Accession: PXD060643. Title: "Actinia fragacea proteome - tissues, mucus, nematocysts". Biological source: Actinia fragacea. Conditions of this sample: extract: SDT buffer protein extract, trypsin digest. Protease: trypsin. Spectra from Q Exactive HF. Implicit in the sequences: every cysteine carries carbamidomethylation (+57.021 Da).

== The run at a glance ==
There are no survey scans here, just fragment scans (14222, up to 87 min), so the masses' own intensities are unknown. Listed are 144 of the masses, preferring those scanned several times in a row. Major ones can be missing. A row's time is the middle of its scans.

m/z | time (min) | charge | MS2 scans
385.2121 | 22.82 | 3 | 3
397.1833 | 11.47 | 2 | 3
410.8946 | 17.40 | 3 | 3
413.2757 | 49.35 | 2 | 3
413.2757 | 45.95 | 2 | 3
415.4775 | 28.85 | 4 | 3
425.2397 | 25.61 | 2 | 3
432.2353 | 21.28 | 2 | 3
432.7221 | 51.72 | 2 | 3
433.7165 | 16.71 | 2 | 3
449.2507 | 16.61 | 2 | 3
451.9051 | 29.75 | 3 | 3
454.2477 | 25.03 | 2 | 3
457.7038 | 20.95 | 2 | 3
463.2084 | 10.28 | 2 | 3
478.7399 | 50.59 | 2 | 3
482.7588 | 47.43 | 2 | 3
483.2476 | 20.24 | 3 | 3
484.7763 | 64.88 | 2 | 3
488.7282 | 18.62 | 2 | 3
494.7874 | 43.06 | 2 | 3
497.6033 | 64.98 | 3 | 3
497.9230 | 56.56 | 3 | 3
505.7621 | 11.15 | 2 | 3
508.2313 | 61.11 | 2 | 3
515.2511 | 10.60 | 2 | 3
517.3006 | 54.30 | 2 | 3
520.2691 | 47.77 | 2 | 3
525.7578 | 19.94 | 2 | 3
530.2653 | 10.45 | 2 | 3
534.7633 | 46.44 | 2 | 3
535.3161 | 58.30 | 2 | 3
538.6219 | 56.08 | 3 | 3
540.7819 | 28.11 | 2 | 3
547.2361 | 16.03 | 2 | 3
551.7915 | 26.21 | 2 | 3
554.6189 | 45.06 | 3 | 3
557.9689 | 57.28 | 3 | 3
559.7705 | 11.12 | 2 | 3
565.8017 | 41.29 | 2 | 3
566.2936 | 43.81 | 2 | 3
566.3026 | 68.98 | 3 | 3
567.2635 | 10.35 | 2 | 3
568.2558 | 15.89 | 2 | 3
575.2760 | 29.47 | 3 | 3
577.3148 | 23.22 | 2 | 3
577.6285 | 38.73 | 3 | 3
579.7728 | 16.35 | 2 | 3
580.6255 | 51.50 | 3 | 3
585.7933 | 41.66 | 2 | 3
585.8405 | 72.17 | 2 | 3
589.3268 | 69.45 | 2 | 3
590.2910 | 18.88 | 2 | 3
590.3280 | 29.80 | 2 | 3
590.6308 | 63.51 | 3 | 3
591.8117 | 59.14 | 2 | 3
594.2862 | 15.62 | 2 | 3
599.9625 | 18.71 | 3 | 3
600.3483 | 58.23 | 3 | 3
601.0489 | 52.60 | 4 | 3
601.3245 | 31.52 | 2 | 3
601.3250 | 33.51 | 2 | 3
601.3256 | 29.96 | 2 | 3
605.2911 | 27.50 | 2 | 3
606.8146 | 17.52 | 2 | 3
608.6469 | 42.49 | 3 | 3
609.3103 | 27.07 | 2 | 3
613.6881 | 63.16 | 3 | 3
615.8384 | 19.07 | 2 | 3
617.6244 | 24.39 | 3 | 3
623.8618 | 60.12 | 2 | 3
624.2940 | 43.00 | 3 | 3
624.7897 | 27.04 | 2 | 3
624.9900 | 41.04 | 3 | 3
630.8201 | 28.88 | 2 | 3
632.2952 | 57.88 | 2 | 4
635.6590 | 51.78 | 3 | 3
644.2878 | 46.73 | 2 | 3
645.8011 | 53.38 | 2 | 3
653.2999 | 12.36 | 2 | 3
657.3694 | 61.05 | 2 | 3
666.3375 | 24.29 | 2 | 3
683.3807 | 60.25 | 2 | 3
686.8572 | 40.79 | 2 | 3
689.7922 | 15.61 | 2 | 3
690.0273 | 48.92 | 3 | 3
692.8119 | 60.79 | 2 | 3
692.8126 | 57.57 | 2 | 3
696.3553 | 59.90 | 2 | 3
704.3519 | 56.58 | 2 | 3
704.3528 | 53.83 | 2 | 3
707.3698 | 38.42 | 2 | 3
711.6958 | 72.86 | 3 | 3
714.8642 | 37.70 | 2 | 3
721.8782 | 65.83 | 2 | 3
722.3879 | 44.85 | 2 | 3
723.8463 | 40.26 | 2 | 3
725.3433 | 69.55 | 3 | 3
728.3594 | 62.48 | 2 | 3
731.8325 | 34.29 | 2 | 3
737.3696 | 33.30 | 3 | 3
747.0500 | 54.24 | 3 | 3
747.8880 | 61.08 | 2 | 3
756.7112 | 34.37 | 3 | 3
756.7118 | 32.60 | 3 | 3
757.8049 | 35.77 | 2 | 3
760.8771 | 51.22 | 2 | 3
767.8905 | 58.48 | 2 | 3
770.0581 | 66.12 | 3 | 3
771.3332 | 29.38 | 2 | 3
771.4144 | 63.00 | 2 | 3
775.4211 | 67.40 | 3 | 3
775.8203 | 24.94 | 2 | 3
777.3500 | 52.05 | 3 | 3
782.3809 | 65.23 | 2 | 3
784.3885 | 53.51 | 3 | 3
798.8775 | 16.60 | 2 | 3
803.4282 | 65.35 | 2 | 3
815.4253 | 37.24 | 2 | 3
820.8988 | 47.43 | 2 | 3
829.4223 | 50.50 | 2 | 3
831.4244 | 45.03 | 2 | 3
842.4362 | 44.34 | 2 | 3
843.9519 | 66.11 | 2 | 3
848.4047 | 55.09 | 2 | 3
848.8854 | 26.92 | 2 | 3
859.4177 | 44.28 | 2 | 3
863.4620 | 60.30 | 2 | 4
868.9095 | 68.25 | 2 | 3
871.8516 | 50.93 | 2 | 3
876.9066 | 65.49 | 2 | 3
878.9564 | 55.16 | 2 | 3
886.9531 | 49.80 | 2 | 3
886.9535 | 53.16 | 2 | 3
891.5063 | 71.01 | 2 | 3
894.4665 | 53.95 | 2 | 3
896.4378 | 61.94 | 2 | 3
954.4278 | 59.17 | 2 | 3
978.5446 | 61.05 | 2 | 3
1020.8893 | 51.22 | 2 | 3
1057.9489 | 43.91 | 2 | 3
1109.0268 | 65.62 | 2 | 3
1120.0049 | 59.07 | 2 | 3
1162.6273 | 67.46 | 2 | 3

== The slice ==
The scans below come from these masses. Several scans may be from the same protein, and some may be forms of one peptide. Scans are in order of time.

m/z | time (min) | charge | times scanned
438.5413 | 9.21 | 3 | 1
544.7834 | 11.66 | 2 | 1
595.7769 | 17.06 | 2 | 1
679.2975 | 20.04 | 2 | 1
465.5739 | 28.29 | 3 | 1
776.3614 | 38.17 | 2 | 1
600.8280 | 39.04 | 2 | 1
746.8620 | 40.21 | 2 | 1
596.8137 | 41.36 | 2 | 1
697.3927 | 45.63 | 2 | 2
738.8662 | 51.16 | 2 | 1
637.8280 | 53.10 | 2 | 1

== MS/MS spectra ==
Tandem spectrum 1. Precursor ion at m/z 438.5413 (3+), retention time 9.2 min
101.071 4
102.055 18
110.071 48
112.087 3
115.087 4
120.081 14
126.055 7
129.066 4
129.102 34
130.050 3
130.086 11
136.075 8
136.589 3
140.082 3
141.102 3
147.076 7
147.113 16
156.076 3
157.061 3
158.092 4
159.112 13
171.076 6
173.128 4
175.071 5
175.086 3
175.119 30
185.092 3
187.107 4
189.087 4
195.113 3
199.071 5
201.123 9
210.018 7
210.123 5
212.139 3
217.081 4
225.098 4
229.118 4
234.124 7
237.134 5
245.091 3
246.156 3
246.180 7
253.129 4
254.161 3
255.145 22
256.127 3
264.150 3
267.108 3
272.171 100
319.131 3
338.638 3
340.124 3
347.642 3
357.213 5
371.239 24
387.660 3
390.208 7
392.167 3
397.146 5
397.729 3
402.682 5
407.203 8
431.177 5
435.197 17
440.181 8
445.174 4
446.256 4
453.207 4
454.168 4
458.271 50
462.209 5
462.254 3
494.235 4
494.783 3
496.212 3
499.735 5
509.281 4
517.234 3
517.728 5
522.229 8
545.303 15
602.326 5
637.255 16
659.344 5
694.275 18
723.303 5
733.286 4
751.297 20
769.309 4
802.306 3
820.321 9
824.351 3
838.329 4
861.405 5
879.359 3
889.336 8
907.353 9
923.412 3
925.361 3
Proposed sequence: ESVHSDGGSSVPR
Match probability: 99%
Source protein: Uncharacterized protein LOC116308308 isoform X1 (LOC116308308, A0A6P8J4E8, Actinia tenebrosa)
What each peak is:
y1 175.119
y2 272.171
y2++ 136.589
y3 371.239
y4 458.271
y5 545.303
y6 602.326
y7 659.344
y9 861.405
y10++ 499.735
b2 217.081
b4 453.207
b8 769.309
y1-NH3 158.092
y2-H2O 254.161
y2-NH3 255.145
y5-H2O++ 264.150
b2-H2O 199.071
b4-H2O 435.197
b5-H2O 522.229
b6-H2O 637.255
b6-H2O++ 319.131
b7-H2O 694.275
b7-H2O++ 347.642
b8-H2O 751.297
b9-H2O 838.329
b10-H2O 925.361
a1 102.055
a2 189.087
SS-CO internal 147.076
SS-H2O internal 157.061
SV-CO internal 159.112
SS internal 175.071
SV internal 187.107
HS internal 225.098
VH internal 237.134
HSD internal 340.124
HSDG internal 397.146
immonium H 110.071
immonium R-NH3 112.087

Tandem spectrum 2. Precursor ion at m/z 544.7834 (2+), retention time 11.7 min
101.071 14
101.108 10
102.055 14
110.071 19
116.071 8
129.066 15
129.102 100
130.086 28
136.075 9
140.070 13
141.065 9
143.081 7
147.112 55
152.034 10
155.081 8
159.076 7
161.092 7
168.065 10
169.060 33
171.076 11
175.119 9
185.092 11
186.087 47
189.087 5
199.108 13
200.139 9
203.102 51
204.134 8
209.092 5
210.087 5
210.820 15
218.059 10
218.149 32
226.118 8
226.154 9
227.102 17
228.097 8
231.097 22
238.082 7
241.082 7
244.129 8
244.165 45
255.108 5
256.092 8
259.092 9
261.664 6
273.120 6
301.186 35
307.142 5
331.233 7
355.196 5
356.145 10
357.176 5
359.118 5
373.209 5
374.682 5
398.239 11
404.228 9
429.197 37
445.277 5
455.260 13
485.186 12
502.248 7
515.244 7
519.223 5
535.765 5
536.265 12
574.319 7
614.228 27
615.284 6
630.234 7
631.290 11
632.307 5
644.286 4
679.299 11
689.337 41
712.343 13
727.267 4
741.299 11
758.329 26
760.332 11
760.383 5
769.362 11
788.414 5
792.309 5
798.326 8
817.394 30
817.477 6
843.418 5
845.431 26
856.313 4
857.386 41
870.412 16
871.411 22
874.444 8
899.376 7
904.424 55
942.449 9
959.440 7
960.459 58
Proposed sequence: KDGVDENIAK
Match probability: 99%
Source protein: Calnexin-like (LOC116292589, A0A6P8HHA9, Actinia tenebrosa)
What each peak is:
y1 147.112
y2 218.149
y3 331.233
y4 445.277
y5 574.319
y6 689.337
y7 788.414
y8 845.431
y9 960.459
b2 244.129
b5 515.244
b6 644.286
b7 758.329
b8 871.411
b9 942.449
y1-H2O 129.102
y1-NH3 130.086
y2-H2O 200.139
b2-H2O 226.118
b2-NH3 227.102
b7-NH3 741.299
a1 101.108
a8 843.418
parent-NH3++ 536.265
ENI internal 357.176
DEN internal 359.118
immonium E 102.055

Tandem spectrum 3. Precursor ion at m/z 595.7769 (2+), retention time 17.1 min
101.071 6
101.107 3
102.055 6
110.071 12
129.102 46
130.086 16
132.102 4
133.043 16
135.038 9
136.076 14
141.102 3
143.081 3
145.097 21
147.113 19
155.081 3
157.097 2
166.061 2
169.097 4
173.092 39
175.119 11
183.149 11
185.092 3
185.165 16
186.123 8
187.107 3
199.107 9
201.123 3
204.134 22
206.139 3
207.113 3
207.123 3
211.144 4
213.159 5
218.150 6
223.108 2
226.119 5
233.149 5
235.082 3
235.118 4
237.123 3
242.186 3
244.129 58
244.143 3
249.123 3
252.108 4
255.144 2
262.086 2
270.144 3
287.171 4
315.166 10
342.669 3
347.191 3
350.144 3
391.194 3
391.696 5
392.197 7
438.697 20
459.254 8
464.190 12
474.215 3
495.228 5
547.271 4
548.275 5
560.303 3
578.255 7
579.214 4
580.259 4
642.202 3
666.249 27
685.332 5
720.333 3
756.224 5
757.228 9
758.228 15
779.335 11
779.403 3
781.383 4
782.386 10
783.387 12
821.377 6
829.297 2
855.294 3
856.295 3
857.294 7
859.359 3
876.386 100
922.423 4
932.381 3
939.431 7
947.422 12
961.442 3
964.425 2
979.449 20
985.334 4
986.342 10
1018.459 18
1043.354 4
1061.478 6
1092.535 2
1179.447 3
Proposed sequence: TAAAPISDCER
Match probability: 99%
Source protein: Uncharacterized protein LOC116294269 (LOC116294269, A0A6P8HYE6, Actinia tenebrosa)
What each peak is:
y1 175.119
y3 464.190
y4 579.214
y5 666.249
y6 779.335
y7 876.386
y7++ 438.697
y8 947.422
y8++ 474.215
y9 1018.459
b2 173.092
b3 244.129
b4 315.166
y7-NH3 859.359
b2-H2O 155.081
b3-H2O 226.119
a2 145.097
a4 287.171
AP-CO internal 141.102
AA internal 143.081
AP internal 169.097
PI-CO internal 183.149
IS internal 201.123
PI internal 211.144
immonium E 102.055
immonium C(cam) 133.043

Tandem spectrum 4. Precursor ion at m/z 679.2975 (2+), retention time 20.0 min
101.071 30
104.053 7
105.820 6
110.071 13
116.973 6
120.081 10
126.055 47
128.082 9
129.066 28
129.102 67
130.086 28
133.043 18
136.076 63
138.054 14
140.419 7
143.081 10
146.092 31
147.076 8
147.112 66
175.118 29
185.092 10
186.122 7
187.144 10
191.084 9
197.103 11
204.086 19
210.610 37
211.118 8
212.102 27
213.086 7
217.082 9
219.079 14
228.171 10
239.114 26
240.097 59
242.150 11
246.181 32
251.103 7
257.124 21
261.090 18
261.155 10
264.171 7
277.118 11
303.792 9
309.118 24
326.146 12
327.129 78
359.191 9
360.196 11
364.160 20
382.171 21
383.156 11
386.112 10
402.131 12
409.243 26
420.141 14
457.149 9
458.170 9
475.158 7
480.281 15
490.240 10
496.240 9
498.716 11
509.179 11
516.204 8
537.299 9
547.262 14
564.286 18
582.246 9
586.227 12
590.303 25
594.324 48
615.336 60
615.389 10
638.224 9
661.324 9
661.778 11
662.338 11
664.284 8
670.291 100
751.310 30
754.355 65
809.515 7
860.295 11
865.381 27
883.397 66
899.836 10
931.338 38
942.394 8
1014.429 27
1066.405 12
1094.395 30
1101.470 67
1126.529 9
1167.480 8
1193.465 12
Proposed sequence: QQSMECGGAYVK
Match probability: 99%
Source protein: Calnexin-like (LOC116292589, A0A6P8HHA9, Actinia tenebrosa)
What each peak is:
y1 147.112
y2 246.181
y3 409.243
y4 480.281
y5 537.299
y6 594.324
y7 754.355
y8 883.397
y9 1014.429
y10 1101.470
b2 257.124
y1-H2O 129.102
y1-NH3 130.086
y2-H2O 228.171
y8-H2O 865.381
y9-H2O++ 498.716
b2-H2O 239.114
b2-NH3 240.097
b3-H2O 326.146
b3-NH3 327.129
b4-NH3 458.170
b5-H2O 586.227
b8-H2O 860.295
b9-H2O 931.338
b10-H2O 1094.395
b11-H2O 1193.465
a1 101.071
parent-H2O++ 670.291
GA internal 129.066
SM-CO internal 191.084
SM internal 219.079
ME internal 261.090
immonium M 104.053
immonium C(cam) 133.043
immonium Y 136.076

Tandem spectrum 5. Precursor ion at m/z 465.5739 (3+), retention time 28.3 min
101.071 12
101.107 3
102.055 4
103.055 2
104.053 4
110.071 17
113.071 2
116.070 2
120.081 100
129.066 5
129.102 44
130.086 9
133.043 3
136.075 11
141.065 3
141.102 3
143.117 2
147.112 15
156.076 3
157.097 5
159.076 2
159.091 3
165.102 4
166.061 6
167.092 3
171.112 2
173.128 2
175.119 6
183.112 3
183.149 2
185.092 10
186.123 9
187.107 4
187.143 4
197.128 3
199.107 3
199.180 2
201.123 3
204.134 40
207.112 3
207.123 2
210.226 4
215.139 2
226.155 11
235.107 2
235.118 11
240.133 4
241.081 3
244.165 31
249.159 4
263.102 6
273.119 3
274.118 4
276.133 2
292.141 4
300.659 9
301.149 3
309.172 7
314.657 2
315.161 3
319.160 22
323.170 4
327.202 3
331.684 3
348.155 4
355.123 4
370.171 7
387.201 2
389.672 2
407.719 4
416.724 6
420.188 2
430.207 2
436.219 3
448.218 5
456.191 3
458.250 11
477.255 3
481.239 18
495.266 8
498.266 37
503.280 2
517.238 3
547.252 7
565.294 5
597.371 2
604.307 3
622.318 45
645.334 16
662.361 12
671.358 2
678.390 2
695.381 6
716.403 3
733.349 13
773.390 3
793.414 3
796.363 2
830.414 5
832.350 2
Proposed sequence: K[+14.0157]PSGNFQGVFDGK
Match probability: 65%
Source protein: Calnexin-like (LOC116292589, A0A6P8HHA9, Actinia tenebrosa), if the peptide is right
What each peak is:
y1 147.112
y2 204.134
y3 319.160
y5 565.294
y6 622.318
b3 327.202
b5 498.266
b6 645.334
b6++ 323.170
b7 773.390
b7++ 387.201
b8 830.414
y1-H2O 129.102
y1-NH3 130.086
y2-H2O 186.123
y2-NH3 187.107
y3-H2O 301.149
y4-H2O 448.218
y6-H2O 604.307
y7-NH3 733.349
b5-NH3 481.239
b6-NH3++ 314.657
GV internal 157.097
PS internal 185.092
FD-CO internal 235.107
FD internal 263.102
FQ internal 276.133
immonium Q 101.071
immonium K 101.107
immonium F 120.081

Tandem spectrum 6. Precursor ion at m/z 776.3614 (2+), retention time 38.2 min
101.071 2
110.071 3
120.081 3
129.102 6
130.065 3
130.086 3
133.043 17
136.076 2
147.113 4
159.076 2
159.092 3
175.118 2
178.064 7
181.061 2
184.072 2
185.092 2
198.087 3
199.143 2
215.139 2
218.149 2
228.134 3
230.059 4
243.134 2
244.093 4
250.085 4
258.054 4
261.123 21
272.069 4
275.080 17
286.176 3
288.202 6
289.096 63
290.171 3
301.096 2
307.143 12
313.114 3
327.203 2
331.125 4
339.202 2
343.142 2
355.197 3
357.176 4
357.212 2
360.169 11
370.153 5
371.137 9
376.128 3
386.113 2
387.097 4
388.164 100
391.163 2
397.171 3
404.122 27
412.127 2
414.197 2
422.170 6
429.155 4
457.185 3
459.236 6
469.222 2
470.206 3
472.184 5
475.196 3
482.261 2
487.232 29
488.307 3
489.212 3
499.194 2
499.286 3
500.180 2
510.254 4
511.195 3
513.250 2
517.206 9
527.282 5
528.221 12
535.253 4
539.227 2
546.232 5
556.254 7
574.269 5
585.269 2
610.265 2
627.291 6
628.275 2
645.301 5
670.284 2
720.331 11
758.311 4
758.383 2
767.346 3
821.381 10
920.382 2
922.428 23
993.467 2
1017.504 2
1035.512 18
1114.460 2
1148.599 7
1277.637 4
Proposed sequence: CNELLTTGQLDCK
Match probability: 99%
Source protein: Uncharacterized protein LOC116294269 (LOC116294269, A0A6P8HYE6, Actinia tenebrosa)
What each peak is:
y1 147.113
y2 307.143
y3 422.170
y4 535.253
y6 720.331
y7 821.381
y8 922.428
y9 1035.512
y10 1148.599
y11 1277.637
b2 275.080
b3 404.122
b4 517.206
y1-H2O 129.102
y1-NH3 130.086
y5-H2O 645.301
y9-H2O 1017.504
b2-NH3 258.054
b3-H2O 386.113
b3-NH3 387.097
b4-H2O 499.194
b4-NH3 500.180
a1 133.043
a3 376.128
a4 489.212
parent-H2O++ 767.346
NEL internal 357.176
GQLD internal 414.197
immonium Q 101.071

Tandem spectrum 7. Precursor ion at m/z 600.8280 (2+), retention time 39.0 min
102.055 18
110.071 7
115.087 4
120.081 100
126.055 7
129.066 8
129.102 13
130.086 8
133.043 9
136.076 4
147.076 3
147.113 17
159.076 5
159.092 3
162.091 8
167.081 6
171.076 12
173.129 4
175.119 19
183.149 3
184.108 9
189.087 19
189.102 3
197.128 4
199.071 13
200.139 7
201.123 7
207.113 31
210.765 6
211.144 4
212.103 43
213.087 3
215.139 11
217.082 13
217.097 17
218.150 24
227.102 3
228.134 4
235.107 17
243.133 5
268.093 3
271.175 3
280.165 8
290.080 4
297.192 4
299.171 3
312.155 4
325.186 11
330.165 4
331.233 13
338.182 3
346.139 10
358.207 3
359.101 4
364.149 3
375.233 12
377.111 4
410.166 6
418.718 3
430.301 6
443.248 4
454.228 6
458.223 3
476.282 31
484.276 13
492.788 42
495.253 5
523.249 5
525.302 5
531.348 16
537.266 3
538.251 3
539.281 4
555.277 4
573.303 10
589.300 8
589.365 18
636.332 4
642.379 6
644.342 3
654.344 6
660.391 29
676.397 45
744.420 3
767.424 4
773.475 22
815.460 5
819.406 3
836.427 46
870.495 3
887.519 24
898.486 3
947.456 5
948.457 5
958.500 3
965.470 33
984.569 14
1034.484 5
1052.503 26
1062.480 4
Proposed sequence: ESPNIETVIAK
Match probability: 99%
Source protein: Alpha-adducin-like (LOC116291292, A0A6P8HNR1, Actinia tenebrosa)
What each peak is:
y1 147.113
y2 218.150
y3 331.233
y4 430.301
y5 531.348
y6 660.391
y7 773.475
y8 887.519
y9 984.569
y9++ 492.788
b2 217.082
y1-H2O 129.102
y1-NH3 130.086
y2-H2O 200.139
y2-NH3 201.123
y6-H2O 642.379
y8-NH3 870.495
y9-NH3++ 484.276
b2-H2O 199.071
b4-H2O 410.166
b5-H2O 523.249
a1 102.055
a2 189.087
ETV-H2O internal 312.155
PNI internal 325.186
ETV internal 330.165
IETV internal 443.248
PNIE internal 454.228
NIET internal 458.223
PNIET internal 555.277
PNIETV internal 654.344

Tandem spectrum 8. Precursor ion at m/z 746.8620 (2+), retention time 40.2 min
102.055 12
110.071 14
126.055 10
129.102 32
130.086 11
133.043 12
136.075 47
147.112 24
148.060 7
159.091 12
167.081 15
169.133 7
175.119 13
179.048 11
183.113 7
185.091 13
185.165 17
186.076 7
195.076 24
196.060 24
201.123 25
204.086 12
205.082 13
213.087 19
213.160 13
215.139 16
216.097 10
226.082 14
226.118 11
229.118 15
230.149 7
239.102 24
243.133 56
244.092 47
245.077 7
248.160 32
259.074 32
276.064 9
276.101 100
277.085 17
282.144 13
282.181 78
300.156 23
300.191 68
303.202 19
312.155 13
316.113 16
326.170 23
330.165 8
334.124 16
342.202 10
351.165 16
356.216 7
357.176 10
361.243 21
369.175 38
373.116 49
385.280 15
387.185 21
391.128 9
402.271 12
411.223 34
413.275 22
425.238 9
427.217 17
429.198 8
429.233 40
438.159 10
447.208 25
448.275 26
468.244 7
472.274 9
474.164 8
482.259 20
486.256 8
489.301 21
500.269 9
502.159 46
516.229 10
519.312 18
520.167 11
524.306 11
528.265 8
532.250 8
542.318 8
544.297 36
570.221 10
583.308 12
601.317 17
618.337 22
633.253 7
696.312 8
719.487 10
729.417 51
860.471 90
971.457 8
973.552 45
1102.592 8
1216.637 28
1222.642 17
Proposed sequence: EM[+15.9949]NEIIEESVGVK
Match probability: 99%
Source protein: Alpha-adducin-like (LOC116291292, A0A6P8HNR1, Actinia tenebrosa)
What each peak is:
y1 147.112
y3 303.202
y4 402.271
y5 489.301
y8 860.471
y9 973.552
y10 1102.592
y11 1216.637
b2 277.085
b3 391.128
b4 520.167
b5 633.253
y1-H2O 129.102
y1-NH3 130.086
y5-NH3 472.274
y6-NH3 601.317
b2-CH4SO 213.087
b2-H2O 259.074
b3-H2O 373.116
b4-H2O 502.159
a1 102.055
EII internal 356.216
NEI internal 357.176

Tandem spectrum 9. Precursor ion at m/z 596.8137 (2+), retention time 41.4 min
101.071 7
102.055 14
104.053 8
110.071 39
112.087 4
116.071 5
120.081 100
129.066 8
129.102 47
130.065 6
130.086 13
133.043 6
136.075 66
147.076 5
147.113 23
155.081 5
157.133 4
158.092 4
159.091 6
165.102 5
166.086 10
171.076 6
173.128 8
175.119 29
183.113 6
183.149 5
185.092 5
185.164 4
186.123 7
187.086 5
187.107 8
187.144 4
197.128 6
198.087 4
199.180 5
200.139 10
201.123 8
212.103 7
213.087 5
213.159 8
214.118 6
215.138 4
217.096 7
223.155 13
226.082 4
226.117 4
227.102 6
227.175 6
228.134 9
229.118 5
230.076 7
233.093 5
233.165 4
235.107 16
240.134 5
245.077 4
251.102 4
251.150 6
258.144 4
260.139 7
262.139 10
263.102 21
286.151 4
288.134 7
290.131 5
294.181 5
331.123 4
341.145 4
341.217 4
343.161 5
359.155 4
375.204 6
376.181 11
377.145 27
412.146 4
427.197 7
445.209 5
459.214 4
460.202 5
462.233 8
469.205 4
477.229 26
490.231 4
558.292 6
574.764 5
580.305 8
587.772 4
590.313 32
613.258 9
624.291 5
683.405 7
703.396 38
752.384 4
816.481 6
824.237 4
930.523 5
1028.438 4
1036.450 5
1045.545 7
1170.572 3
Proposed sequence: FDNIIITNDK
Match probability: 99%
Source protein: Calnexin-like (LOC116292589, A0A6P8HHA9, Actinia tenebrosa)
What each peak is:
y1 147.113
y2 262.139
y3 376.181
y4 477.229
y5 590.313
y6 703.396
y7 816.481
y8 930.523
y9 1045.545
b2 263.102
b3 377.145
b4 490.231
y1-H2O 129.102
y1-NH3 130.086
y3-NH3 359.155
y4-H2O 459.214
y4-NH3 460.202
a2 235.107
a4 462.233
TND internal 331.123
NII internal 341.217
DNI internal 343.161
immonium F 120.081

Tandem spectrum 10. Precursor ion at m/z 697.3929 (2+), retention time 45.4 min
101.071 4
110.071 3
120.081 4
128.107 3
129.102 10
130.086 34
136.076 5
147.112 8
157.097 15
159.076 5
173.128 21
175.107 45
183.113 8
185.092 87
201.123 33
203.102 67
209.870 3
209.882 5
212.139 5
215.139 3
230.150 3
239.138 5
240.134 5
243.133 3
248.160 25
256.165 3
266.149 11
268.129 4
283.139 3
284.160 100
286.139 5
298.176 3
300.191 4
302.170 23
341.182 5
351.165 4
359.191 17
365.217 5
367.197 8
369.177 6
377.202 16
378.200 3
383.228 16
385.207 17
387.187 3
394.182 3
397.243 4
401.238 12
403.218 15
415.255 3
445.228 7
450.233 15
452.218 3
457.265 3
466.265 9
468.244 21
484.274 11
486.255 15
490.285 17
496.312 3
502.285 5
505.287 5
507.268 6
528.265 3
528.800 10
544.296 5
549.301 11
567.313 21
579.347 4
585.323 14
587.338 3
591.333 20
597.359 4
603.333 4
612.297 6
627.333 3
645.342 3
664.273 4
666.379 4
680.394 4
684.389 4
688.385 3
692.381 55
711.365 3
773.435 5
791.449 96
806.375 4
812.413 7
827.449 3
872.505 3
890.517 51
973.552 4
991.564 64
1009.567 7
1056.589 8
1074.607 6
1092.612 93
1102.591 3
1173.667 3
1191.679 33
Proposed sequence: TTVTTVVTTIETK
Match probability: 99%
Source protein: Alpha-adducin-like (LOC116291292, A0A6P8HNR1, Actinia tenebrosa)
What each peak is:
y1 147.112
y2 248.160
y3 377.202
y4 490.285
y5 591.333
y6 692.381
y7 791.449
y8 890.517
y9 991.564
y10 1092.612
y11 1191.679
b2 203.102
b3 302.170
b4 403.218
b6 603.333
y1-H2O 129.102
y1-NH3 130.086
y2-H2O 230.150
y3-H2O 359.191
y7-H2O 773.435
y8-H2O 872.505
y9-H2O 973.552
y10-H2O 1074.607
y11-H2O 1173.667
y11-H2O++ 587.338
b2-H2O 185.092
b3-H2O 284.160
b4-H2O 385.207
b5-H2O 486.255
b6-H2O 585.323
b7-H2O 684.389
a2 175.107
parent-H2O++ 688.385
TV-CO internal 173.128
TV-H2O internal 183.113
TV internal 201.123
TI internal 215.139
IE internal 243.133
TVV internal 300.191
VTTV internal 401.238
VTTI internal 415.255
TTIE internal 445.228

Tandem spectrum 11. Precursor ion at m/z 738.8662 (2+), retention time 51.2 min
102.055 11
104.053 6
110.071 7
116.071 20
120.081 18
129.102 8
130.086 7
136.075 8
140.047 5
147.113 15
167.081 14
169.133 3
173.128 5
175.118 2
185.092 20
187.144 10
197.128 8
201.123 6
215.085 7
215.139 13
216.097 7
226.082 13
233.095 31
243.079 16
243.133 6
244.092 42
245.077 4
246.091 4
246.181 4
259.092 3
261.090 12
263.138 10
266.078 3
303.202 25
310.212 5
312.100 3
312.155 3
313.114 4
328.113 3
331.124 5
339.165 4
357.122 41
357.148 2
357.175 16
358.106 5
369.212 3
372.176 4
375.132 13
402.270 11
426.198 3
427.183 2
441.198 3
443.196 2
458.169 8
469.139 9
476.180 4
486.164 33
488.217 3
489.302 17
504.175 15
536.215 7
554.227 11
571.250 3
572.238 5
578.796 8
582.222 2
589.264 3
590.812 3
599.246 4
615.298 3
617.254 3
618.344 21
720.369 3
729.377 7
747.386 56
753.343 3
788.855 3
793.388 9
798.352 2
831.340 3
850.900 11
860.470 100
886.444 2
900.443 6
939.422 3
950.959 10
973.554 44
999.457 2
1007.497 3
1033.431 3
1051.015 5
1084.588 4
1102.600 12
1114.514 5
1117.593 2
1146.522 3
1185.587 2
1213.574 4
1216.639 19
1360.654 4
Compared with scan 8, the neutral mass is about 15.99 Da lighter. Recurring here: scan 8's y1, y3, y4, y5, y8, y9, y10 and y11. Moved by the same mass: that scan's b2 to 261.090, b3 to 375.132, b4 to 504.175, b5 to 617.254.
Proposed sequence: EMNEIIEESVGVK
Match probability: 99%
Source protein: Alpha-adducin-like (LOC116291292, A0A6P8HNR1, Actinia tenebrosa)
What each peak is:
y1 147.113
y2 246.181
y3 303.202
y4 402.270
y5 489.302
y6 618.344
y7 747.386
y8 860.470
y9 973.554
y10 1102.600
y11 1216.639
b2 261.090
b3 375.132
b4 504.175
b5 617.254
y1-H2O 129.102
y1-NH3 130.086
y7-H2O 729.377
y10-H2O 1084.588
b2-H2O 243.079
b3-H2O 357.122
b3-NH3 358.106
b4-H2O 486.164
b5-H2O 599.246
a1 102.055
a2 233.095
a4 476.180
a5 589.264
EI-CO internal 215.139
NE-CO internal 216.097
NE-H2O internal 226.082
EI internal 243.133
NE internal 244.092
MN internal 246.091
EE internal 259.092
NEI-H2O internal 339.165
NEI internal 357.175
IEE internal 372.176
MNEI internal 488.217
immonium M 104.053

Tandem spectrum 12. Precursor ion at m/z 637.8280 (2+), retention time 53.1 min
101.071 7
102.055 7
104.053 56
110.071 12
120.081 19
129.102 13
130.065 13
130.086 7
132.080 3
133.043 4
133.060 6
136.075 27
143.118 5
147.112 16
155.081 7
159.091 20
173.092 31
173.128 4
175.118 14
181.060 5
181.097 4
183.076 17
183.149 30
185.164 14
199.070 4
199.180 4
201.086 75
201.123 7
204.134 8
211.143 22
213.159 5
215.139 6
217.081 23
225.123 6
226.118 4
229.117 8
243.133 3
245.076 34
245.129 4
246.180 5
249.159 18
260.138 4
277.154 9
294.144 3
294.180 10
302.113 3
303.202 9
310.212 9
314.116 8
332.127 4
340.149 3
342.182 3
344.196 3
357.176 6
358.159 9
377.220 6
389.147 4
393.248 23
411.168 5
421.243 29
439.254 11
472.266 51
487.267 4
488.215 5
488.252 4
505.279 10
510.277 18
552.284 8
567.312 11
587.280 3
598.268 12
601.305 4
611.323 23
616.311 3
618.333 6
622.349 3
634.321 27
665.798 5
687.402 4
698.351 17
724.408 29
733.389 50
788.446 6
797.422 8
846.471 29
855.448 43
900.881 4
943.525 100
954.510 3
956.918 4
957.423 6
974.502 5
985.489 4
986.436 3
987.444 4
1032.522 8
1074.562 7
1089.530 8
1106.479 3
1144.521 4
Proposed sequence: EAMPLVEQMVK
Match probability: 99%
Source protein: Uncharacterized protein LOC116301600 isoform X1 (LOC116301600, A0A6P8III6, Actinia tenebrosa)
What each peak is:
y1 147.112
y2 246.180
y3 377.220
y4 505.279
y5 634.321
y6 733.389
y7 846.471
y8 943.525
y8++ 472.266
y9 1074.562
b2 201.086
b3 332.127
y1-H2O 129.102
y1-NH3 130.086
y4-H2O 487.267
y4-NH3 488.252
y5-H2O 616.311
b2-H2O 183.076
b3-H2O 314.116
b4-H2O 411.168
a1 102.055
a2 173.092
PL-CO internal 183.149
LV-CO internal 185.164
VE-CO internal 201.123
PL internal 211.143
LV internal 213.159
VE internal 229.117
PLV internal 310.212
MPL internal 342.182
VEQ internal 357.176
EQM internal 389.147
PLVE internal 439.254
VEQM internal 488.215
PLVEQ internal 567.312
PLVEQM internal 698.351
immonium Q 101.071
immonium M 104.053

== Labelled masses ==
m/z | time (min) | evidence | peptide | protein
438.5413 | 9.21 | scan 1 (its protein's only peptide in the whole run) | ESVHSDGGSSVPR | Uncharacterized protein LOC116308308 isoform X1 (A0A6P8J4E8) (rests on one peptide)
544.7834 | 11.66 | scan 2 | KDGVDENIAK | Calnexin-like (A0A6P8HHA9)
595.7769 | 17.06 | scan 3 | TAAAPISDCER | Uncharacterized protein LOC116294269 (A0A6P8HYE6)
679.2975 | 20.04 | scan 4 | QQSMECGGAYVK | Calnexin-like (A0A6P8HHA9)
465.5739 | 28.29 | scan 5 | K[+14.0157]PSGNFQGVFDGK (uncertain) | Calnexin-like (A0A6P8HHA9), if the peptide is right
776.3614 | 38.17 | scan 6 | CNELLTTGQLDCK | Uncharacterized protein LOC116294269 (A0A6P8HYE6)
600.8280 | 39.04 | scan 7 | ESPNIETVIAK | Alpha-adducin-like (A0A6P8HNR1)
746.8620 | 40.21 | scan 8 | EM[+15.9949]NEIIEESVGVK | Alpha-adducin-like (A0A6P8HNR1)
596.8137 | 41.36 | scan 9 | FDNIIITNDK | Calnexin-like (A0A6P8HHA9)
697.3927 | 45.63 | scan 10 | TTVTTVVTTIETK | Alpha-adducin-like (A0A6P8HNR1)
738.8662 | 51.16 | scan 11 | EMNEIIEESVGVK | Alpha-adducin-like (A0A6P8HNR1)
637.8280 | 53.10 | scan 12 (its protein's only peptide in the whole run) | EAMPLVEQMVK | Uncharacterized protein LOC116301600 isoform X1 (A0A6P8III6) (rests on one peptide)

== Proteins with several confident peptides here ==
- Scans 2, 4 and 9: 3 peptides of Calnexin-like (LOC116292589, A0A6P8HHA9, Actinia tenebrosa). These scans cover residues 106-115, 171-182 and 450-459 of its 595 residues. Scan 5 may belong here too.
- Scans 3 and 6: 2 peptides of Uncharacterized protein LOC116294269 (LOC116294269, A0A6P8HYE6, Actinia tenebrosa). These scans cover residues 145-157 and 172-182 of its 249 residues.
- Scans 7, 8, 10 and 11: 3 peptides of Alpha-adducin-like (LOC116291292, A0A6P8HNR1, Actinia tenebrosa). These scans cover residues 449-459, 472-484 and 509-521 of its 592 residues.